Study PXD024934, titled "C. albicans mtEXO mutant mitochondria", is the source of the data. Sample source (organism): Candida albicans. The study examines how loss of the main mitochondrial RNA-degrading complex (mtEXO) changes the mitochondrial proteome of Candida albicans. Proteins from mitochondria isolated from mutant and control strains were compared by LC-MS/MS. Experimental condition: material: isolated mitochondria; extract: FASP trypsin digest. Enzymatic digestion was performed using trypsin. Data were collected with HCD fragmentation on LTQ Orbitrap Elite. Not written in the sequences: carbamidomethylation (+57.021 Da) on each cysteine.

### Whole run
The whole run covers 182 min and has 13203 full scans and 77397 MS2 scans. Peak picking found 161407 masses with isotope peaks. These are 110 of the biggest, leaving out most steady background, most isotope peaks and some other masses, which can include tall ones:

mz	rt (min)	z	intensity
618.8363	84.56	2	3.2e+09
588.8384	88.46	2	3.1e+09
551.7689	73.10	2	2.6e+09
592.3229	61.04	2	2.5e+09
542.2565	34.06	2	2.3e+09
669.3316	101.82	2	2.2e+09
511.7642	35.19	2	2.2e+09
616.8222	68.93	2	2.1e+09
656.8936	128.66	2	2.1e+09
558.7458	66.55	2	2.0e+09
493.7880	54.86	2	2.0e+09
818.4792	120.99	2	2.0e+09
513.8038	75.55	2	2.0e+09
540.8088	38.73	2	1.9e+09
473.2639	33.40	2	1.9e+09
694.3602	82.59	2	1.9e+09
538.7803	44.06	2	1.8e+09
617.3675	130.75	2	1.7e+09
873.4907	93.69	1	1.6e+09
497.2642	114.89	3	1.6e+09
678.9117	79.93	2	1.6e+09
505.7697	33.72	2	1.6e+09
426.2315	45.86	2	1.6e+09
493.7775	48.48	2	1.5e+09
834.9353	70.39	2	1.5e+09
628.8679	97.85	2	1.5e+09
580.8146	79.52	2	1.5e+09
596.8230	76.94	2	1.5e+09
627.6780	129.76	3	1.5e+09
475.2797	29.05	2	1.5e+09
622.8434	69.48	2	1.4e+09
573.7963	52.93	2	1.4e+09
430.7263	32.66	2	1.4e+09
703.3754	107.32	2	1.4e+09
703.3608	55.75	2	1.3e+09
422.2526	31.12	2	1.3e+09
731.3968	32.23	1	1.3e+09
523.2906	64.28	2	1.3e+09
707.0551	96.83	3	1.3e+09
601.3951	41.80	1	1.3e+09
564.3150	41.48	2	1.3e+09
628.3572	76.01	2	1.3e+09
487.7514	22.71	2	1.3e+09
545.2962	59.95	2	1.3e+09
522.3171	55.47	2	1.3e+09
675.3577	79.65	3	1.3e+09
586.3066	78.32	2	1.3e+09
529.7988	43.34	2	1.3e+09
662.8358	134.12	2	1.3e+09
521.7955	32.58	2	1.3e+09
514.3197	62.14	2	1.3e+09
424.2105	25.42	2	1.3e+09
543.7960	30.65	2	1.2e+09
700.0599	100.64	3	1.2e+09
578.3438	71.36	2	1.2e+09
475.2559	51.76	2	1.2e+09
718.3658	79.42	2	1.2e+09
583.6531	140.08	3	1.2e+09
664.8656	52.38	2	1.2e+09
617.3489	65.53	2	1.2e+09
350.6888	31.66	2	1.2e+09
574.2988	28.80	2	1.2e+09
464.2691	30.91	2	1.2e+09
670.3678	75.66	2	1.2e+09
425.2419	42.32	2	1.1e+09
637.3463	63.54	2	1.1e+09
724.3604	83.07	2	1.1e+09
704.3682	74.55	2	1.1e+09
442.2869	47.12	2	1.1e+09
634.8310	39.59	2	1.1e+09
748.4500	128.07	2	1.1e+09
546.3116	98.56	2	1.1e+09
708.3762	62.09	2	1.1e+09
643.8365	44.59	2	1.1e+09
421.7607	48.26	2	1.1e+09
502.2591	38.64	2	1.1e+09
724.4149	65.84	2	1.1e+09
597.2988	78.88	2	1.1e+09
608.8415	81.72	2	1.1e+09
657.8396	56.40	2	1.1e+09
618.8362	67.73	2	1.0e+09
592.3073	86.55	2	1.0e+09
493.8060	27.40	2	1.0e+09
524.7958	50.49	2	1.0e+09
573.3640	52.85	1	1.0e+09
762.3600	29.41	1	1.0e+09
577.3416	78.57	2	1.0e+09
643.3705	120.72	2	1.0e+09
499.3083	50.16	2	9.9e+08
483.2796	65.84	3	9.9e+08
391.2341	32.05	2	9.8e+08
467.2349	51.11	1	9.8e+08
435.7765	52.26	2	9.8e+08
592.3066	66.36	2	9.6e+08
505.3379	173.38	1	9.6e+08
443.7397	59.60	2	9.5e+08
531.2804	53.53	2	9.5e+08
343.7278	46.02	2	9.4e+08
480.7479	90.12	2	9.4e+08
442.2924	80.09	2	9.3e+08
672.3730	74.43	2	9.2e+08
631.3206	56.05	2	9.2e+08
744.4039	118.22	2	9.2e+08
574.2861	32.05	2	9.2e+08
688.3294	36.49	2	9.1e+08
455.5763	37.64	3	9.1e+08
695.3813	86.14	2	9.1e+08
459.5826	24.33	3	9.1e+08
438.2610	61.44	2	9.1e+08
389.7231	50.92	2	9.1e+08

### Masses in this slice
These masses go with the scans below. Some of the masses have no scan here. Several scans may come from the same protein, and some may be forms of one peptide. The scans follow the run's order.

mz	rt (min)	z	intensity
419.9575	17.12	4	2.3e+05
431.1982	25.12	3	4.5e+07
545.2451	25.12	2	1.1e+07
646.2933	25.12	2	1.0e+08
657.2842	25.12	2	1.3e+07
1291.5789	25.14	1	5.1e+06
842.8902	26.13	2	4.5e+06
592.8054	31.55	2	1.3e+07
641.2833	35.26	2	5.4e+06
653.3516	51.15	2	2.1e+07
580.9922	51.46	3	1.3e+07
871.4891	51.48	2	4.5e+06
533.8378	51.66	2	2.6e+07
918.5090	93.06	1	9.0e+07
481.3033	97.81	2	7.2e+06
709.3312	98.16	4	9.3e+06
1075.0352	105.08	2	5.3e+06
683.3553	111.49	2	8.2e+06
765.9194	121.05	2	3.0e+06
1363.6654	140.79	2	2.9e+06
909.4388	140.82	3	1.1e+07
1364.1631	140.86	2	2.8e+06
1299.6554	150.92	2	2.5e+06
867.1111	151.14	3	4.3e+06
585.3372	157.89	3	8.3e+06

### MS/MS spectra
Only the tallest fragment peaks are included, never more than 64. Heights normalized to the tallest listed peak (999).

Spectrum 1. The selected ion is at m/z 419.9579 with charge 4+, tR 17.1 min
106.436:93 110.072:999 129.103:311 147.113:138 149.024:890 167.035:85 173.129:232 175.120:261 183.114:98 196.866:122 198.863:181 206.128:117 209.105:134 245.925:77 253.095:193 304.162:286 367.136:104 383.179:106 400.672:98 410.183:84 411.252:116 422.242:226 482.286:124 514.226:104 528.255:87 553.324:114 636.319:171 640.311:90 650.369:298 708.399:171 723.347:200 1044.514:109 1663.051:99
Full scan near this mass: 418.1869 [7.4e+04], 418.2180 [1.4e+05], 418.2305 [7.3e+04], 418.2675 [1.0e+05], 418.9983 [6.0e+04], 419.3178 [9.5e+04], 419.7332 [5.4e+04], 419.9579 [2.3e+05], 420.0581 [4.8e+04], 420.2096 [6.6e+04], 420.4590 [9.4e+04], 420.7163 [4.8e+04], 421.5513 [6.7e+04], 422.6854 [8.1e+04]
Fragment annotation: y1 +R at 175.120 | y3 +HV at 411.252 | y3 2+ at 206.128 | y4 +A at 482.286 | y5 +A at 553.324 | y6 +P at 650.369 | b9 2+ at 514.226 | HND internal at 367.136 | imm. H at 110.072
Best hit: IDHASHHNDPAAHVR
Estimated confidence: 90%

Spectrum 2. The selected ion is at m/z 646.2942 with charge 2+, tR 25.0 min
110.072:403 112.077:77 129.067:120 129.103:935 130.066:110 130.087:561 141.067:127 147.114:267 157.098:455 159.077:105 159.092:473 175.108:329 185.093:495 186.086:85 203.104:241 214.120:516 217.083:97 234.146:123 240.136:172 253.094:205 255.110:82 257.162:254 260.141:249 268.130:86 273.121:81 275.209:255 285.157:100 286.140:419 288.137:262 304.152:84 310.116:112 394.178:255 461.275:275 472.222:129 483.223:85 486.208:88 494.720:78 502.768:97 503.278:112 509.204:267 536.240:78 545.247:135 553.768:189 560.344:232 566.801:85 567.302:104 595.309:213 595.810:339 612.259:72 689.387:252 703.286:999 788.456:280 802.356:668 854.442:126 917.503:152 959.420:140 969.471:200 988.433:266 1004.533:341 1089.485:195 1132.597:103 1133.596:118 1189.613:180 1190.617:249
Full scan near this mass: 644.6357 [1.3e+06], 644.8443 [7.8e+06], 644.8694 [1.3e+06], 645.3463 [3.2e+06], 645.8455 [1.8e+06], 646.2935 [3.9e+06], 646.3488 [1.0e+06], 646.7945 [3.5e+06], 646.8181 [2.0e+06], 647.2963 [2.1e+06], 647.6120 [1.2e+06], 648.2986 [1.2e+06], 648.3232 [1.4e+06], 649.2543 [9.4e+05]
Fragment annotation: y1 +K at 147.114 | y2 +S at 234.146 | y3 +C at 394.178 | y4 +D at 509.204 | y6 +GH at 703.286 | y7 +V at 802.356 | y8 +W at 988.433 | y8 2+ at 494.720 | y9 +T at 1089.485 | y9 2+ at 545.247 | b2 +TT at 203.104 | b3 +T at 304.152 | y1-H2O at 129.103 | y1-NH3 at 130.087 | y8-NH3 2+ at 486.208 | y9-H2O 2+ at 536.240 | b2-H2O at 185.093 | b3-H2O at 286.140 | b4-H2O at 472.222 | a2 at 175.108 | VG internal at 157.098 | HD internal at 253.094 | TW-CO internal at 260.141 | TW internal at 288.137 | GHD internal at 310.116 | imm. H at 110.072 | imm. W at 159.092
Best hit: TTTWVGHDCSK
Estimated confidence: 99%

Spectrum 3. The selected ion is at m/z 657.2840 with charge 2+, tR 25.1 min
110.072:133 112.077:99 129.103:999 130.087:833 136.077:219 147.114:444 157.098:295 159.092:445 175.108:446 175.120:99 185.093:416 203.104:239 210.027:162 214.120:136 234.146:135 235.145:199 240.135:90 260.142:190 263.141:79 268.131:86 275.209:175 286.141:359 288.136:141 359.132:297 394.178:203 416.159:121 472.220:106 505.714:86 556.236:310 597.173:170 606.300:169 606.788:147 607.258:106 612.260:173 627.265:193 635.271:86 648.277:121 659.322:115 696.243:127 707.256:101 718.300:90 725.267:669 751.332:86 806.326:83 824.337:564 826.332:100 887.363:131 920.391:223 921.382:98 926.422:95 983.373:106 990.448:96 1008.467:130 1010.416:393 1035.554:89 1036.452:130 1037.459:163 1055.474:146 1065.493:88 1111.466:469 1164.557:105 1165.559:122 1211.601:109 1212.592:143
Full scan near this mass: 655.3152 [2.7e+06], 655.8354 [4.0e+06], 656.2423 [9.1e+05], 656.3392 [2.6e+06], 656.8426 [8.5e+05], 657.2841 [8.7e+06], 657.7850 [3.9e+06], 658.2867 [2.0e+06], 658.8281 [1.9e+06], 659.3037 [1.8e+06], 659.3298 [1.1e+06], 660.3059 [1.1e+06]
Against scan 2, the neutral mass is about 21.98 Da heavier. Shared peaks include that scan's b2, y1, y2 and y3. Shifted by that mass, divided by the ion's charge: scan 2's y6 to 725.267, y7 to 824.337, y8 to 1010.416, y8 2+ to 505.714, y9 to 1111.466.
Fragment annotation: y1 +K at 147.114 | y2 +S at 234.146 | y3 +C at 394.178 | y6 +GHD[Cation:Na] at 725.267 | y7 +V at 824.337 | y8 +W at 1010.416 | y8 2+ at 505.714 | y9 +T at 1111.466 | y9 2+ at 556.236 | b2 +TT at 203.104 | b8 at 920.391 | y1-H2O at 129.103 | y1-NH3 at 130.087 | y6-H2O at 707.256 | y7-H2O at 806.326 | b2-H2O at 185.093 | b3-H2O at 286.141 | b4-H2O at 472.220 | a2 at 175.108 | precursor-H2O 2+ at 648.277 | VG internal at 157.098 | TW-CO internal at 260.142 | TW internal at 288.136 | imm. H at 110.072 | imm. W at 159.092
Best hit: TTTWVGHDCSK with a sodium ion in place of a proton (+21.982 Da); the site is not settled
Estimated confidence: 90%

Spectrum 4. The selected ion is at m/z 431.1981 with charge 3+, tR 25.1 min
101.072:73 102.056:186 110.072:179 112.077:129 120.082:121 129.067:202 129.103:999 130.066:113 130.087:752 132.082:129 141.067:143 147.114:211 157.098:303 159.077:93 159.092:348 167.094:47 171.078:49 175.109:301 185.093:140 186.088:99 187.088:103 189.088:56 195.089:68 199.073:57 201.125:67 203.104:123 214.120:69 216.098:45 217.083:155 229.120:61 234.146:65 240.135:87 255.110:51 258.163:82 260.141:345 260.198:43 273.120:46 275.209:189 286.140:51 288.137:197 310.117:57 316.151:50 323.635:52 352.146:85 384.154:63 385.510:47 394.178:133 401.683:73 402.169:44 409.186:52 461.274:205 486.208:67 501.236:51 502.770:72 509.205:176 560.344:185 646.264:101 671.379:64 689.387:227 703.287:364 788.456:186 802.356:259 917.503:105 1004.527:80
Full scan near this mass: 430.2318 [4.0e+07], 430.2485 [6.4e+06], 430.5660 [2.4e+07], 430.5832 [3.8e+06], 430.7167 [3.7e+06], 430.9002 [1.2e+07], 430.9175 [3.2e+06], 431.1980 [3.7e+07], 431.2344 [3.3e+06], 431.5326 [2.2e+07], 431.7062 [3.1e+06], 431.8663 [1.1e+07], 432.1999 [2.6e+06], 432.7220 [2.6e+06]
The same neutral mass as scan 2, in a different charge state and at about the same time. Recurring here: scan 2's b2, y1, y2, y3, y4, y6 and y7.
Fragment annotation: y1 +K at 147.114 | y2 +S at 234.146 | y3 +C at 394.178 | y4 +D at 509.205 | y4 2+ at 255.110 | y5 +H at 646.264 | y5 2+ at 323.635 | y6 +G at 703.287 | y6 2+ at 352.146 | y7 +V at 802.356 | y7 2+ at 401.683 | b2 +TT at 203.104 | y1-H2O at 129.103 | y1-NH3 at 130.087 | y8-NH3 2+ at 486.208 | b2-H2O at 185.093 | b3-H2O at 286.140 | a2 at 175.109 | GHD internal at 310.117 | VGHD internal at 409.186 | imm. H at 110.072 | imm. W at 159.092
Best hit: TTTWVGHDCSK
Estimated confidence: 99%

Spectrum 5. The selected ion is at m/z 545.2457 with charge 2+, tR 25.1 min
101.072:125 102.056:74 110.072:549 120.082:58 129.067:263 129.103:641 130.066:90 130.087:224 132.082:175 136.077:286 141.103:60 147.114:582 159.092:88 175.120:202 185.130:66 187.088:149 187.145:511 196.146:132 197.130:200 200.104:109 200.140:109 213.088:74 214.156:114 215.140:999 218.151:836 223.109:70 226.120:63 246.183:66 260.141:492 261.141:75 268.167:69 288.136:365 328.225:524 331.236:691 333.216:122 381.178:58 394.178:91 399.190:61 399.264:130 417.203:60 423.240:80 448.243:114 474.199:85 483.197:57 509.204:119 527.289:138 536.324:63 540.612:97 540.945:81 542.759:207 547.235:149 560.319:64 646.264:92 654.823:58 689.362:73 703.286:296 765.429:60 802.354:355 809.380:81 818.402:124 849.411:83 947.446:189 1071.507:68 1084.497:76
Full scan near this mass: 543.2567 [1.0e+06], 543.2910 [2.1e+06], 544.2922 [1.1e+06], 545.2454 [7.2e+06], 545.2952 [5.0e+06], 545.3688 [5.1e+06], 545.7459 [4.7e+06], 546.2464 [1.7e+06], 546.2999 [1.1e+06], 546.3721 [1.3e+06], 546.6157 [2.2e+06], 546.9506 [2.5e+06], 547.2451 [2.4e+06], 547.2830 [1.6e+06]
Compared with scan 4, this peptide measures about 202.10 Da lighter. The two peak together, so the shorter may have broken off the longer in the ion source. Recurring here: that scan's y1, y3, y4, y5, y6 and y7.
Fragment annotation: y1 +K at 147.114 | y3 +CS at 394.178 | y4 +D at 509.204 | y5 +H at 646.264 | y6 +G at 703.286 | y7 +V at 802.354 | b2 +TW at 288.136 | y1-H2O at 129.103 | y1-NH3 at 130.087 | a2 at 260.141 | imm. H at 110.072 | imm. W at 159.092
Best hit: TWVGHDCSK
Estimated confidence: 99%

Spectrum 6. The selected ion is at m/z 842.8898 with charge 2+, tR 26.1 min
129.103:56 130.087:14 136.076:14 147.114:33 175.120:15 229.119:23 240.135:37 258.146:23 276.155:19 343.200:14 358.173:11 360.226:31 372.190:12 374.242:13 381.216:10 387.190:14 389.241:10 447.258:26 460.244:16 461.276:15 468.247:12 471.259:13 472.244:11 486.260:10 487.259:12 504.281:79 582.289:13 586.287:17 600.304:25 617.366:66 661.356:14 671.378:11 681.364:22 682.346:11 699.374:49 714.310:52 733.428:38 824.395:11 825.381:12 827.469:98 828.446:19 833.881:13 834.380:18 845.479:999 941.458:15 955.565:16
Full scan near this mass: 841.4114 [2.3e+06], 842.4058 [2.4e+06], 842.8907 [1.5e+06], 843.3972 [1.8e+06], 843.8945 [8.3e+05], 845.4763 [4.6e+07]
Fragment annotation: y1 +K at 147.114 | y2 +E at 276.155 | y3 +L at 389.241 | y9 at 941.458 | y13 2+ at 714.310 | b2 +EK at 258.146 | b3 +E at 387.190 | y1-H2O at 129.103 | y1-NH3 at 130.087 | b2-H2O at 240.135 | precursor-H2O 2+ at 833.881 | precursor-NH3 2+ at 834.380 | imm. Y at 136.076
Best hit: EKEENNGGSTSYLEK
Estimated confidence: 90%

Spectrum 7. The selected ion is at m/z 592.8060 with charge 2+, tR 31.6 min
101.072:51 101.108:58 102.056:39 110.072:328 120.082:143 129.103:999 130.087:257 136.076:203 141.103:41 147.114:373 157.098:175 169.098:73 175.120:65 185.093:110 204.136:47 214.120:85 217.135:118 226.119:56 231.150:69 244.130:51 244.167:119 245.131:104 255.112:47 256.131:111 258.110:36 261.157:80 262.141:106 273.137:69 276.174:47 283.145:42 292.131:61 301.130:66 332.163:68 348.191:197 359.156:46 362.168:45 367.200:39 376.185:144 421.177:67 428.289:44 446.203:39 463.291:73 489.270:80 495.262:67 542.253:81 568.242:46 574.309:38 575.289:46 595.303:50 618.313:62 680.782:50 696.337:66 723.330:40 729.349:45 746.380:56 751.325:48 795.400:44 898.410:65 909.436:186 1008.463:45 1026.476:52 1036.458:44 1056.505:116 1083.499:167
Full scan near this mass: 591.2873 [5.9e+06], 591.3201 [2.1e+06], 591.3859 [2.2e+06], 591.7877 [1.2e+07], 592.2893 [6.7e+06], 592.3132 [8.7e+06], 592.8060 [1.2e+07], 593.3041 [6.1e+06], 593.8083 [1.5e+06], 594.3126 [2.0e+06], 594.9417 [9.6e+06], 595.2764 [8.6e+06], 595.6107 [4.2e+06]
Fragment annotation: y1 +K at 147.114 | y2 +D at 262.141 | y3 +N at 376.185 | y4 +I at 489.270 | y5 +E at 618.313 | y7 +YQ at 909.436 | y8 +F at 1056.505 | b2 +KF at 276.174 | b5 +YQE at 696.337 | y1-H2O at 129.103 | y1-NH3 at 130.087 | y2-H2O at 244.130 | y3-NH3 at 359.156 | y6-NH3 at 729.349 | a1 at 101.108 | YQE internal at 421.177 | FYQE internal at 568.242 | imm. Q at 101.072 | imm. E at 102.056 | imm. F at 120.082 | imm. Y at 136.076
Best hit: KFYQEINDK
Estimated confidence: 99%

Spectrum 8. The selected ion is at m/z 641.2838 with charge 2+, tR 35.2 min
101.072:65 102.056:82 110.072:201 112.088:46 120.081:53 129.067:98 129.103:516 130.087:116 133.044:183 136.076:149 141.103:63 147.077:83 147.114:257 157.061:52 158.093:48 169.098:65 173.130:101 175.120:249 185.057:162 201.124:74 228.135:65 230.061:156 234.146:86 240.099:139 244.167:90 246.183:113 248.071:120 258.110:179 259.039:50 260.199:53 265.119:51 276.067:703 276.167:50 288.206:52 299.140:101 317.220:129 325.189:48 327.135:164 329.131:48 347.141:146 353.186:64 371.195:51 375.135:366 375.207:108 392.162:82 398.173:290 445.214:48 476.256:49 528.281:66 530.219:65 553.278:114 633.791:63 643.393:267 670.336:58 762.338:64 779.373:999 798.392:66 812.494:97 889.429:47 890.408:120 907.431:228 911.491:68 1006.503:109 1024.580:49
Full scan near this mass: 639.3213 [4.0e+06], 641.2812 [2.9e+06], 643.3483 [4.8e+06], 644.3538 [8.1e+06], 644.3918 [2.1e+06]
Fragment annotation: y1 +R at 175.120 | y2 +T at 276.167 | y4 +NY at 553.278 | y6 +PE at 779.373 | y7 +Q at 907.431 | y8 +V at 1006.503 | b2 +CD at 276.067 | b3 +V at 375.135 | y1-NH3 at 158.093 | y7-H2O at 889.429 | y7-NH3 at 890.408 | y7-H2O 2+ at 445.214 | a1 at 133.044 | a2 at 248.071 | a3 at 347.141 | VQ internal at 228.135 | YT internal at 265.119 | VQP internal at 325.189 | imm. Q at 101.072 | imm. E at 102.056 | imm. R-NH3 at 112.088 | imm. Y at 136.076
Best hit: CDVQPENYTR
Estimated confidence: 99%
Another precursor seems to contribute: EQIIQGHTPMK [z=2] - y1 at 147.114 | b2 at 258.110 | b3 at 371.195 | y3 at 375.207 | y4 at 476.256 | y6 at 670.336 | y7 at 798.392

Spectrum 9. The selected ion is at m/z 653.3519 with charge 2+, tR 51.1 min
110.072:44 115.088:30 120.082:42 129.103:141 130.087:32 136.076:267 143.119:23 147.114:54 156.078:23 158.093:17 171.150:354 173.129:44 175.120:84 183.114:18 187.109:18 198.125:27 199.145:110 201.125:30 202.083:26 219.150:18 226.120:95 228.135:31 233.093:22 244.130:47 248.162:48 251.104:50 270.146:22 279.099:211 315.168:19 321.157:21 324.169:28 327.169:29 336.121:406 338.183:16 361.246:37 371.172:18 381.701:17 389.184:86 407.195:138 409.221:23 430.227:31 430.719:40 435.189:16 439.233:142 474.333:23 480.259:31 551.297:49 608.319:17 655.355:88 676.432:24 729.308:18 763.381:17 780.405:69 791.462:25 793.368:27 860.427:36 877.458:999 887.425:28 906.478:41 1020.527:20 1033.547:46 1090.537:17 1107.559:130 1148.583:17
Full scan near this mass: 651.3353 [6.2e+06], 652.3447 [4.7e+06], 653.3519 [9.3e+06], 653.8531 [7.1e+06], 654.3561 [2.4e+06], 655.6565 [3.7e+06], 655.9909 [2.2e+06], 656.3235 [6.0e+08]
Fragment annotation: y1 +K at 147.114 | y2 +T at 248.162 | y3 +L at 361.246 | y4 +L at 474.333 | y6 +TT at 676.432 | y7 +D at 791.462 | y8 +D at 906.478 | y9 +N at 1020.527 | y10 +S at 1107.559 | b2 +VV at 199.145 | y1-H2O at 129.103 | y1-NH3 at 130.087 | y10-NH3 at 1090.537 | a2 at 171.150
Best hit: VVSNDDTTLLTK
Estimated confidence: 99%

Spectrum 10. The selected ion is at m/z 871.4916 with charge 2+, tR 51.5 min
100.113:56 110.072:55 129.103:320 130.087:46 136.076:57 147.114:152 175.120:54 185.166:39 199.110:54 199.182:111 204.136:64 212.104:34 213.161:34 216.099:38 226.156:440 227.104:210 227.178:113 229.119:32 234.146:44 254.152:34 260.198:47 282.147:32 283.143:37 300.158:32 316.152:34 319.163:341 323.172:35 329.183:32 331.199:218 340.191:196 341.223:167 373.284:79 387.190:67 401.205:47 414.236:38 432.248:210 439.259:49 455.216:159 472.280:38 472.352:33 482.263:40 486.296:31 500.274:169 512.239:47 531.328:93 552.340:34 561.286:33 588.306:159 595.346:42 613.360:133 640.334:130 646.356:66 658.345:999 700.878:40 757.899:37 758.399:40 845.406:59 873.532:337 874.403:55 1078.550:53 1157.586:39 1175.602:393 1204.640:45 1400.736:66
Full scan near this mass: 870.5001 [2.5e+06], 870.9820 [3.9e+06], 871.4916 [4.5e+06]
Fragment annotation: y1 +K at 147.114 | y2 +S at 234.146 | y3 +P at 331.199 | y4 +T at 432.248 | y10 at 1078.550 | y11 +P at 1175.602 | y11 2+ at 588.306 | y13 +PK at 1400.736 | y13 2+ at 700.878 | y14 2+ +N at 757.899 | b2 +IL at 227.178 | b3 +N at 341.223 | y1-H2O at 129.103 | y1-NH3 at 130.087 | y4-H2O at 414.236 | y11-H2O at 1157.586 | b12-H2O 2+ at 646.356 | a2 at 199.182 | imm. Y at 136.076 | y14 2+ 13C at 758.399
Best hit: ILNPKPPVYTEGTPSK selected as M+1
Estimated confidence: 98%

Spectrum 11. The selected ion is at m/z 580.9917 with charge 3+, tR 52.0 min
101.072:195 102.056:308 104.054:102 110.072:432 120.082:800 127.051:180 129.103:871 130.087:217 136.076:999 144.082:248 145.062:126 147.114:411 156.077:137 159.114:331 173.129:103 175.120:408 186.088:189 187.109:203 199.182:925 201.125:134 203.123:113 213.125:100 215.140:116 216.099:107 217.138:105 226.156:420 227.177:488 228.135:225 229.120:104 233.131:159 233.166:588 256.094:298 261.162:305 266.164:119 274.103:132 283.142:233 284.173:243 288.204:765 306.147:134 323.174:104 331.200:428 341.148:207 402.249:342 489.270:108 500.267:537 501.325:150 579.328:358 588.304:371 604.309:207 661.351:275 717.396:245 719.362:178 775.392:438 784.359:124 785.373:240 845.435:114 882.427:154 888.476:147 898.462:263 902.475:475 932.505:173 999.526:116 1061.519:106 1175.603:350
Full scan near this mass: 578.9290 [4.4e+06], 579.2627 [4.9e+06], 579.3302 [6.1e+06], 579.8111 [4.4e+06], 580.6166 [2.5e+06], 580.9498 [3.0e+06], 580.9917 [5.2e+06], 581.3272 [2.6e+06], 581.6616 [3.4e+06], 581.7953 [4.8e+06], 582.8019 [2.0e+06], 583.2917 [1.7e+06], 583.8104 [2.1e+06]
Fragment annotation: y1 +K at 147.114 | y3 +PS at 331.200 | y5 +GT at 489.270 | y7 +TE at 719.362 | y8 +Y at 882.427 | y11 +PPV at 1175.603 | y11 2+ at 588.304 | b2 +IL at 227.177 | y1-H2O at 129.103 | y1-NH3 at 130.087 | y10-NH3 at 1061.519 | a2 at 199.182 | imm. E at 102.056 | imm. Y at 136.076
Best hit: ILNPKPPVYTEGTPSK
Estimated confidence: 90%

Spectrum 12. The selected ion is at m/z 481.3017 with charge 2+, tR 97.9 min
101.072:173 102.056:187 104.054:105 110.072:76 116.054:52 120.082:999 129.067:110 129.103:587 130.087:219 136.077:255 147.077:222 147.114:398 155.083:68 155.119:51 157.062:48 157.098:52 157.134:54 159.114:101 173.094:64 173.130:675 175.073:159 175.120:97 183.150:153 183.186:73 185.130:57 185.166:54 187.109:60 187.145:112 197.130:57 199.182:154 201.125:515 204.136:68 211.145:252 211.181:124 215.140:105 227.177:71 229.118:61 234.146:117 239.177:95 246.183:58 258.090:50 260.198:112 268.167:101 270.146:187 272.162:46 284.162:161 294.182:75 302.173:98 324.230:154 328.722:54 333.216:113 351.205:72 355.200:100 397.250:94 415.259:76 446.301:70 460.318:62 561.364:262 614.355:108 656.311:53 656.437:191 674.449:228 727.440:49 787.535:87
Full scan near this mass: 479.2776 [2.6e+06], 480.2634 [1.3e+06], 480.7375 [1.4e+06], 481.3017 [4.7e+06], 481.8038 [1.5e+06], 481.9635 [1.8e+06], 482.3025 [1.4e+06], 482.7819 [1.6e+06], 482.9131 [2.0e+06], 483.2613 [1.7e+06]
Fragment annotation: y1 +K at 147.114 | y2 +I at 260.198 | y4 +SL at 460.318 | y5 +T at 561.364 | y6 +I at 674.449 | y7 +L at 787.535 | b2 +SS at 175.073 | y1-H2O at 129.103 | y1-NH3 at 130.087 | y6-H2O at 656.437 | y6-H2O 2+ at 328.722 | b2-H2O at 157.062 | b3-H2O at 270.146 | a2 at 147.077 | ITS-H2O internal at 284.162 | ITS internal at 302.173 | SLIT internal at 415.259
Best hit: SSLITSLIK
Estimated confidence: 99%

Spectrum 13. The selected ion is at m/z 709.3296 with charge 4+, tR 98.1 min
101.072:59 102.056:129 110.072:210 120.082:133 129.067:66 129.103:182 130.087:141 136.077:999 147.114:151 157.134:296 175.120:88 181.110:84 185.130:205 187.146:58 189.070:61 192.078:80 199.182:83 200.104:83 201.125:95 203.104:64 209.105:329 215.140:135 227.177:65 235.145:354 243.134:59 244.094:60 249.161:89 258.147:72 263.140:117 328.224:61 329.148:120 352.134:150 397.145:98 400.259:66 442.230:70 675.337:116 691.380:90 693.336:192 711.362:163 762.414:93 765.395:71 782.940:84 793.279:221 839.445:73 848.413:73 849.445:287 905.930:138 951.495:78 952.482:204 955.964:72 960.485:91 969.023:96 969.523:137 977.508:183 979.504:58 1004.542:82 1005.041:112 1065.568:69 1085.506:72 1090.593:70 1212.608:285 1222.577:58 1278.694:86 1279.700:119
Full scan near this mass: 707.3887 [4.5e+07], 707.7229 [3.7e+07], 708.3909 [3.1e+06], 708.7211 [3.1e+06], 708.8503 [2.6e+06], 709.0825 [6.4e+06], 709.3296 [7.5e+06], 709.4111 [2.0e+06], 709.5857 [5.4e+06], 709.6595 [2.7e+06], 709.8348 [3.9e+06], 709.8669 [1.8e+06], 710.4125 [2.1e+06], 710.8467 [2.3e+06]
Fragment annotation: y1 +K at 147.114 | y8 at 1085.506 | y9 +H at 1222.577 | y14 2+ at 848.413 | y15 2+ +D at 905.930 | b2 +YV at 263.140 | y1-H2O at 129.103 | y1-NH3 at 130.087 | y2-H2O at 258.147 | a2 at 235.145 | imm. E at 102.056 | imm. H at 110.072 | imm. F at 120.082 | imm. Y at 136.077
Best hit: YVTTTDN[Deamidated]EVDSSSLVHHFNYFTEK
Estimated confidence: 75%
Competing matches: YVTTTDNEVDSSSLVHHFNYFTEK selected as M+1 [15%]
The 1 Da shift has two readings: isotope or deamidation.

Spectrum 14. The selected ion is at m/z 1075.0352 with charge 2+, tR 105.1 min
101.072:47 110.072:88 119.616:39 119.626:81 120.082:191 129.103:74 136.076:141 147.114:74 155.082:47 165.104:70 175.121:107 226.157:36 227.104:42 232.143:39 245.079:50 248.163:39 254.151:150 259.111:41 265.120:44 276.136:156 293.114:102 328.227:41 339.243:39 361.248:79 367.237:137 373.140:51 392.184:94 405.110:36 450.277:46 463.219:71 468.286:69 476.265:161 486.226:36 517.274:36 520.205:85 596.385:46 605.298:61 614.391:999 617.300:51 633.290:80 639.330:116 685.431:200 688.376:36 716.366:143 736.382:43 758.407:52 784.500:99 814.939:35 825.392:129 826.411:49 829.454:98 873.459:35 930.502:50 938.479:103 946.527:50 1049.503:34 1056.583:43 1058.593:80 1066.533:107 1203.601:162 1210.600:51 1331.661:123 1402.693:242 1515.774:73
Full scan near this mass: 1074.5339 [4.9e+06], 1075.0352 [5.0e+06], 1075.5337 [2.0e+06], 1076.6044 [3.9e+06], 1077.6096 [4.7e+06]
Fragment annotation: y1 +R at 175.121 | y2 +G at 232.143 | y4 +PF at 476.265 | y5 +Y at 639.330 | y7 +GE at 825.392 | y8 +L at 938.479 | y9 +Q at 1066.533 | y10 +H at 1203.601 | y11 +Q at 1331.661 | y12 +A at 1402.693 | y13 +I at 1515.774 | y14 2+ +L at 814.939 | b2 +FQ at 276.136 | b4 +ED at 520.205 | b5 +L at 633.290 | b10 at 1210.600 | y9-NH3 at 1049.503 | b2-NH3 at 259.111 | a5 at 605.298 | QED internal at 373.140 | LGEY internal at 463.219 | QEDL internal at 486.226 | imm. Q at 101.072 | imm. H at 110.072 | imm. F at 120.082 | imm. Y at 136.076
Best hit: FQEDLIAQHQLGEYPFGR selected as M+1
Estimated confidence: 99%

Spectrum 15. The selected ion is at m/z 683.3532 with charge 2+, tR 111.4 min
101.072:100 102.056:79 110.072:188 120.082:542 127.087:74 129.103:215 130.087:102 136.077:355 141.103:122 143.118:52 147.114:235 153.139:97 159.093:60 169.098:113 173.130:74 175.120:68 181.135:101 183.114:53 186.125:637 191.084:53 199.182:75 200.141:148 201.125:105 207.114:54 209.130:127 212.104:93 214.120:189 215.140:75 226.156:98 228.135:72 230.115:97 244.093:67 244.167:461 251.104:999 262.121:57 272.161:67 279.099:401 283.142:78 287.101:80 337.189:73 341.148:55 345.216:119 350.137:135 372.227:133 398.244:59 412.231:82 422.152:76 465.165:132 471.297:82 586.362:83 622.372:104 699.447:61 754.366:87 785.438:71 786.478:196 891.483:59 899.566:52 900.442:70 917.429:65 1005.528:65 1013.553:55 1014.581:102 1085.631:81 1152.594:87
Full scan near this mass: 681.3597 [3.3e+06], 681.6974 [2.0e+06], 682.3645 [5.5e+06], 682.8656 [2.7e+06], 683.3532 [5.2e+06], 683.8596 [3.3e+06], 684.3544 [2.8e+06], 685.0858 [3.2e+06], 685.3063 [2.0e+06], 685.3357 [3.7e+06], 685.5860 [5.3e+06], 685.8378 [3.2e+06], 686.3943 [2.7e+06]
Fragment annotation: y1 +K at 147.114 | y2 +P at 244.167 | y4 +GA at 372.227 | y5 +V at 471.297 | y8 +CFI at 891.483 | y9 +N at 1005.528 | y10 +F at 1152.594 | b2 +NV at 214.120 | y1-H2O at 129.103 | y1-NH3 at 130.087 | y2-H2O at 226.156 | a2 at 186.125 | VGA internal at 228.135 | FNC internal at 422.152 | imm. F at 120.082
Best hit: NVFNCFIVGAPK
Estimated confidence: 99%
Another precursor seems to contribute: DYADISIAVATPK [z=2] - b2 at 279.099 | y3 at 345.216 | b3 at 350.137 | b4 at 465.165 | y6 at 586.362 | y7 at 699.447 | y8 at 786.478 | y9 at 899.566 | y11 at 1085.631

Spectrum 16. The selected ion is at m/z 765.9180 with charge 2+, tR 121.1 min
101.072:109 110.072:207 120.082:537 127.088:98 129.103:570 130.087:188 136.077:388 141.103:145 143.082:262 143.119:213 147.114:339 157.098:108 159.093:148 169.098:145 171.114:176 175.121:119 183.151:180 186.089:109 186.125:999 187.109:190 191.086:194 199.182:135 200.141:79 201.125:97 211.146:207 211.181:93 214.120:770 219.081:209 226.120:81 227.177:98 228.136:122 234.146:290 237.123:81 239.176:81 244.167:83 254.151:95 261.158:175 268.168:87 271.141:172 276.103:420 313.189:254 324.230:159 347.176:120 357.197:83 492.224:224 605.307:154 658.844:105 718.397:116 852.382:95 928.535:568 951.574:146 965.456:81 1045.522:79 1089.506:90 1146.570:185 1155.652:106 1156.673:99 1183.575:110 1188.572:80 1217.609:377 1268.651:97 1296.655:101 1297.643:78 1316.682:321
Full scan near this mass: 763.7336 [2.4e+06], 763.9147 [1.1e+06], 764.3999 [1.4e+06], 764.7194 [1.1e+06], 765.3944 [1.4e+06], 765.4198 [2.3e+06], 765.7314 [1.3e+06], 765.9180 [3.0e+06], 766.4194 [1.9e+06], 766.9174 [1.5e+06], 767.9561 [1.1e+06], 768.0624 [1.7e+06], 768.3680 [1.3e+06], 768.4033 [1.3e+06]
Fragment annotation: y1 +K at 147.114 | y2 +N at 261.158 | y4 +CA at 492.224 | y5 +L at 605.307 | y6 +I at 718.397 | y8 +PI at 928.535 | y10 +NL at 1155.652 | b2 +SM at 219.081 | b3 +G at 276.103 | y1-H2O at 129.103 | y1-NH3 at 130.087 | a2 at 191.086 | GVN internal at 271.141 | LPI internal at 324.230
Best hit: SMGVNLPIILCANK selected as M+1
Estimated confidence: 99%

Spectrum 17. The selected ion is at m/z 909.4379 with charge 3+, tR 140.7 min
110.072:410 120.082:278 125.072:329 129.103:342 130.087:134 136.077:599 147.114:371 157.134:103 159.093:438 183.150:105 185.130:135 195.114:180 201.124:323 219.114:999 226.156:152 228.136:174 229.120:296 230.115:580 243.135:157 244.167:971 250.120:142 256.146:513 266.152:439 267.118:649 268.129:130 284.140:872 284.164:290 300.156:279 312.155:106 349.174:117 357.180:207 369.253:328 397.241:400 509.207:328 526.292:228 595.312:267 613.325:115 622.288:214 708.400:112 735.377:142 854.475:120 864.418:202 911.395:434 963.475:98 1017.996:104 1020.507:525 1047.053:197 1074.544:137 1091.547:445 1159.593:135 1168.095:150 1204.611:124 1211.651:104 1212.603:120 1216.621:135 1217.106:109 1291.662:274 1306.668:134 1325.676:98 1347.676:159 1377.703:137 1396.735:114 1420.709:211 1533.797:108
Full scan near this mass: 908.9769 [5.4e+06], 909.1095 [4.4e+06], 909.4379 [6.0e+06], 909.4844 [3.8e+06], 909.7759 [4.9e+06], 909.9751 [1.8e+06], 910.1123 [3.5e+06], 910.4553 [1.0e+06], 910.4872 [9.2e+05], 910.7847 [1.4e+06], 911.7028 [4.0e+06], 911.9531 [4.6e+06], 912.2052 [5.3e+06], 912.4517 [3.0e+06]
Fragment annotation: y1 +K at 147.114 | y2 +P at 244.167 | y11 at 1159.593 | y12 +F at 1306.668 | y13 +A at 1377.703 | y18 2+ at 1017.996 | y19 2+ +I at 1074.544 | y1-H2O at 129.103 | y1-NH3 at 130.087 | y2-H2O at 226.156 | a2 at 267.118 | imm. H at 110.072 | imm. F at 120.082 | imm. Y at 136.077 | imm. W at 159.093
Best hit: YMPWIIDEYHAFTNTNSPTSIPK selected as M+1
Estimated confidence: 90%

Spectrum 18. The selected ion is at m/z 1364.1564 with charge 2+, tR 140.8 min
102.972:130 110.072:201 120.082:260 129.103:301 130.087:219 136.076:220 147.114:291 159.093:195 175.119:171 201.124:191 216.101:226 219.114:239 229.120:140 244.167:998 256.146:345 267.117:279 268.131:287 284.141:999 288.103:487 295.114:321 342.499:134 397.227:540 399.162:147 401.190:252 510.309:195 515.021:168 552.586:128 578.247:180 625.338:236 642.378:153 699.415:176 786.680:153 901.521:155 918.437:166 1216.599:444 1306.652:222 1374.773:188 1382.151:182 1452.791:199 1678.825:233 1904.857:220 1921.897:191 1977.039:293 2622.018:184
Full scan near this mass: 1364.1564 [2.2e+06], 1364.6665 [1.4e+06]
Fragment annotation: y1 +K at 147.114 | y2 +P at 244.167 | y15 at 1678.825 | y21 2+ at 1216.599 | b2 +YM at 295.114 | b4 +PW at 578.247 | y1-H2O at 129.103 | y1-NH3 at 130.087 | a2 at 267.117 | PWI internal at 397.227 | PWII internal at 510.309 | PWIID internal at 625.338 | imm. H at 110.072 | imm. F at 120.082 | imm. Y at 136.076 | imm. W at 159.093
Best hit: YMPWIIDEYHAFTN[Deamidated]TNSPTSIPK selected as M+1
Estimated confidence: 40%
Competing matches: YMPWIIDEYHAFTNTN[Deamidated]SPTSIPK selected as M+1 [35%]; YMPWIIDEYHAFTNTNSPTSIPK selected as M+2 [10%]
The 1 Da shift has two readings: isotope or deamidation.

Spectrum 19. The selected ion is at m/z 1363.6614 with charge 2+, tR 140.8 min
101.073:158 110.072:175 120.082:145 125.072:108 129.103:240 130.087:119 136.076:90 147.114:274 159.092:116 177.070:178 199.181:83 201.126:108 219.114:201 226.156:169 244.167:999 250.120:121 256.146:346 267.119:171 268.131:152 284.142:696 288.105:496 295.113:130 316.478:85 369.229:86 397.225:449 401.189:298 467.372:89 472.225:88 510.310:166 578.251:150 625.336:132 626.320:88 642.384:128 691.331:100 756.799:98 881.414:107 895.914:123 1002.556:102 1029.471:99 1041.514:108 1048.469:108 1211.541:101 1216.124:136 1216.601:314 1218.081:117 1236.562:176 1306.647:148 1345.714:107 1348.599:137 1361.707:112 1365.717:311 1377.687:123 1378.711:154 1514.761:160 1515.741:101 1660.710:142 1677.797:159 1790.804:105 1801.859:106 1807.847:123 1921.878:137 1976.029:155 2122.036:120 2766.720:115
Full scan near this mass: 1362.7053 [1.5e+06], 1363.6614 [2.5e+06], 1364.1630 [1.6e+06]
Fragment annotation: y1 +K at 147.114 | y2 +P at 244.167 | y6 at 642.384 | y12 at 1306.647 | y13 +A at 1377.687 | y14 +H at 1514.761 | y15 +Y at 1677.797 | y17 +DE at 1921.878 | y21 2+ at 1216.124 | b2 +YM at 295.113 | b4 +PW at 578.251 | b5 +I at 691.331 | b8 +IDE at 1048.469 | b9 +Y at 1211.541 | b10 +H at 1348.599 | y1-H2O at 129.103 | y1-NH3 at 130.087 | y2-H2O at 226.156 | y10-NH3 at 1041.514 | a2 at 267.119 | PWI internal at 397.225 | PWII internal at 510.310 | PWIID internal at 625.336 | imm. H at 110.072 | imm. F at 120.082 | imm. Y at 136.076 | imm. W at 159.092
Best hit: YMPWIIDEYHAFTNTNSPTSIPK selected as M+1
Estimated confidence: 99%

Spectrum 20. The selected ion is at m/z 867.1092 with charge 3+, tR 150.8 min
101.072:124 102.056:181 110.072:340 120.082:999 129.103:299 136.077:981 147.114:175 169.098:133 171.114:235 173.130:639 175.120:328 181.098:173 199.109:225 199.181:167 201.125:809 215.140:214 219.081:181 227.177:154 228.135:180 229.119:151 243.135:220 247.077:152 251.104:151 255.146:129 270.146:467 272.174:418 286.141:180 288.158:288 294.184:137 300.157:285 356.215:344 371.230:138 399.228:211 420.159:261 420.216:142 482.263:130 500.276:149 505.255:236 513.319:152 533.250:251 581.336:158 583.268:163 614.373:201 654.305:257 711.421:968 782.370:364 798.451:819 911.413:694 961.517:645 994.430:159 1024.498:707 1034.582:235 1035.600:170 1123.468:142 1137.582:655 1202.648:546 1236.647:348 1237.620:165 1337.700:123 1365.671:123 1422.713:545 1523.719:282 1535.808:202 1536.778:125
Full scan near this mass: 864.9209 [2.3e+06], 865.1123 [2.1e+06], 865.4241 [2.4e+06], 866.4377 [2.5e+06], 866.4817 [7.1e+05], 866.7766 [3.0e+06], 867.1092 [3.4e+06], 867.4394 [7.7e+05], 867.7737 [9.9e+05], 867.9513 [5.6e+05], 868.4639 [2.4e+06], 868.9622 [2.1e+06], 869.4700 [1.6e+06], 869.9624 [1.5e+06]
Fragment annotation: y1 +R at 175.120 | y2 +P at 272.174 | y4 +IQ at 513.319 | y5 +T at 614.373 | y6 +P at 711.421 | y6 2+ at 356.215 | y7 +S at 798.451 | y8 +Y at 961.517 | b3 +SSL at 288.158 | b14 at 1523.719 | y2-NH3 at 255.146 | y12-NH3 at 1422.713 | b3-H2O at 270.146 | SPT internal at 286.141 | SPTI internal at 399.228 | imm. Q at 101.072 | imm. E at 102.056 | imm. H at 110.072 | imm. F at 120.082 | imm. Y at 136.077
Best hit: SSLLESFLHGSYSDIYSPTIQPR selected as M+2
Estimated confidence: 90%

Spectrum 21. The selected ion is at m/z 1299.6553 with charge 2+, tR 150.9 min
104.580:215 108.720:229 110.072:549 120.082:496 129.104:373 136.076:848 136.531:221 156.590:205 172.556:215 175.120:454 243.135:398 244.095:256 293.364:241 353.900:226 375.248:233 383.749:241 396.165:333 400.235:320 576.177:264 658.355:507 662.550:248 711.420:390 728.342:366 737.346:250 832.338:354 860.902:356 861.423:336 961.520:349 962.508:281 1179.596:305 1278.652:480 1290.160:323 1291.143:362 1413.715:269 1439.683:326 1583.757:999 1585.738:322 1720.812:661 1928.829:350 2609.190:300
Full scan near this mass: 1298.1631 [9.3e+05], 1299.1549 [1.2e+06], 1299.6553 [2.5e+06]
Fragment annotation: y1 +R at 175.120 | y3 +QP at 400.235 | y6 +PTI at 711.420 | y8 +YS at 961.520 | y14 at 1583.757 | y15 +H at 1720.812 | y15 2+ at 860.902 | precursor-H2O 2+ at 1290.160 | imm. H at 110.072 | imm. F at 120.082 | imm. Y at 136.076
Best hit: SSLLESFLHGSYSDIYSPTIQPR selected as M+1
Estimated confidence: 50%

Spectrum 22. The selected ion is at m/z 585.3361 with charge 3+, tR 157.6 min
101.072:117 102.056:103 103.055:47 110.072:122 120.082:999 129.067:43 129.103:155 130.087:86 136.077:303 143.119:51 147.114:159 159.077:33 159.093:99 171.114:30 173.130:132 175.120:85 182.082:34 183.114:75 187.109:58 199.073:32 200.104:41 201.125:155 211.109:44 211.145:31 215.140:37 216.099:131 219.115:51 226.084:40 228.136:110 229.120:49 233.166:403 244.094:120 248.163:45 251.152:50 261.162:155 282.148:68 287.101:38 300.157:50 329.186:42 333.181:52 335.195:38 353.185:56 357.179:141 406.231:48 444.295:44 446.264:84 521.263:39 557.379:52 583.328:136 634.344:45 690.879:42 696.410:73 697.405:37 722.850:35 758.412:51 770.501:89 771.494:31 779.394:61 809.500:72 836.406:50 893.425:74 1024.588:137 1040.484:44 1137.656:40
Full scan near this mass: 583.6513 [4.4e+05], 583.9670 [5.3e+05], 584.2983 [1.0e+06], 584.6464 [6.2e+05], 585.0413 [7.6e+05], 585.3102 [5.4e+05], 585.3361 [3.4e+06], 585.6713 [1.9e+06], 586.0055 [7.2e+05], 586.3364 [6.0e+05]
Fragment annotation: y1 +K at 147.114 | y3 +GE at 333.181 | y4 +L at 446.264 | y5 +H at 583.328 | y6 +I at 696.410 | y7 +L at 809.500 | y9 +SQ at 1024.588 | y10 +L at 1137.656 | y12 2+ +NE at 690.879 | b2 +LF at 261.162 | y1-H2O at 129.103 | y1-NH3 at 130.087 | a2 at 233.166 | LG-CO internal at 143.119 | LG internal at 171.114 | LS-CO internal at 173.130 | LS-H2O internal at 183.114 | LS internal at 201.125 | SQ internal at 216.099 | NE-H2O internal at 226.084 | IN internal at 228.136 | NE internal at 244.094 | IH internal at 251.152 | LGE-H2O internal at 282.148 | LGE internal at 300.157 | LSQ internal at 329.186 | INE internal at 357.179 | imm. Q at 101.072 | imm. E at 102.056 | imm. H at 110.072 | imm. F at 120.082
Best hit: LFINELSQLIHLGEK
Estimated confidence: 99%

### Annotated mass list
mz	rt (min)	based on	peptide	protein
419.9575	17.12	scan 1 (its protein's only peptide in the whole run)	IDHASHHNDPAAHVR	Alkaline phosphatase (Q5APN0) (rests on one peptide)
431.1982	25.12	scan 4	TTTWVGHDCSK	Vacuolar sorting protein Vps3844 C-terminal domain-containing protein (A0A1D8PQW4)
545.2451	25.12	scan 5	TWVGHDCSK	Vacuolar sorting protein Vps3844 C-terminal domain-containing protein (A0A1D8PQW4)
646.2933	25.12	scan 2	TTTWVGHDCSK	Vacuolar sorting protein Vps3844 C-terminal domain-containing protein (A0A1D8PQW4)
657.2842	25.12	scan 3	TTTWVGHDCSK and a sodium ion in place of a proton (+21.982 Da), position not fixed by the fragments	Vacuolar sorting protein Vps3844 C-terminal domain-containing protein (A0A1D8PQW4)
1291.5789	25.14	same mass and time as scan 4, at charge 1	TTTWVGHDCSK	Vacuolar sorting protein Vps3844 C-terminal domain-containing protein (A0A1D8PQW4)
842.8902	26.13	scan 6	EKEENNGGSTSYLEK	CSO99
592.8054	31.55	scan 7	KFYQEINDK	CSO99
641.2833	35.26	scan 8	CDVQPENYTR	GEM1
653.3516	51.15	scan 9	VVSNDDTTLLTK	Vacuolar sorting protein Vps3844 C-terminal domain-containing protein (A0A1D8PQW4)
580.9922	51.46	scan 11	ILNPKPPVYTEGTPSK	CSO99
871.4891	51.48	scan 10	ILNPKPPVYTEGTPSK selected as M+1	CSO99
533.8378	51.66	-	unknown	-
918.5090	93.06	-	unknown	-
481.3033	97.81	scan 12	SSLITSLIK	GEM1
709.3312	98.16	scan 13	YVTTTDN[Deamidated]EVDSSSLVHHFNYFTEK (uncertain)	Vacuolar sorting protein Vps3844 C-terminal domain-containing protein (A0A1D8PQW4)
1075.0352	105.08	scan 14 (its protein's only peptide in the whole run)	FQEDLIAQHQLGEYPFGR selected as M+1	Alkaline phosphatase (Q5APN0) (rests on one peptide)
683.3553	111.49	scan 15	NVFNCFIVGAPK	GEM1
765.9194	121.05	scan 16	SMGVNLPIILCANK selected as M+1	GEM1
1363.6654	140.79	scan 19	YMPWIIDEYHAFTNTNSPTSIPK selected as M+1	CSO99
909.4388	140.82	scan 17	YMPWIIDEYHAFTNTNSPTSIPK selected as M+1	CSO99
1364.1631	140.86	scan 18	YMPWIIDEYHAFTN[Deamidated]TNSPTSIPK selected as M+1 (uncertain)	CSO99
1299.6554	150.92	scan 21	SSLLESFLHGSYSDIYSPTIQPR selected as M+1 (uncertain)	GEM1, if the peptide is right
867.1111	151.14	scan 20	SSLLESFLHGSYSDIYSPTIQPR selected as M+2	GEM1
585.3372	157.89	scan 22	LFINELSQLIHLGEK	Vacuolar sorting protein Vps3844 C-terminal domain-containing protein (A0A1D8PQW4)

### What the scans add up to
- Scans 1 and 14: 2 peptides of Alkaline phosphatase (CAALFM_C108780WA, Q5APN0). These scans cover residues 189-206 and 318-332 of its 551 residues.
- Scans 2, 3, 4, 5, 9, 13 and 22: 5 peptides of Vacuolar sorting protein Vps3844 C-terminal domain-containing protein (CAALFM_C701710WA, A0A1D8PQW4). These scans cover residues 45-56, 147-170, 196-210 and 332-342 of its 393 residues.
- Scans 6, 7, 10, 11, 17, 18 and 19: 4 peptides of Cso99p (CSO99, A0A1D8PML8). These scans cover residues 47-55, 123-153 and 180-202 of its 330 residues.
- Scans 8, 12, 15, 16 and 20: 5 peptides of Mitochondrial Rho GTPase 1 (GEM1, Q5ABR2). These scans cover residues 19-27, 155-168, 506-517, 521-543 and 631-640 of its 716 residues. Scan 21 may belong here too.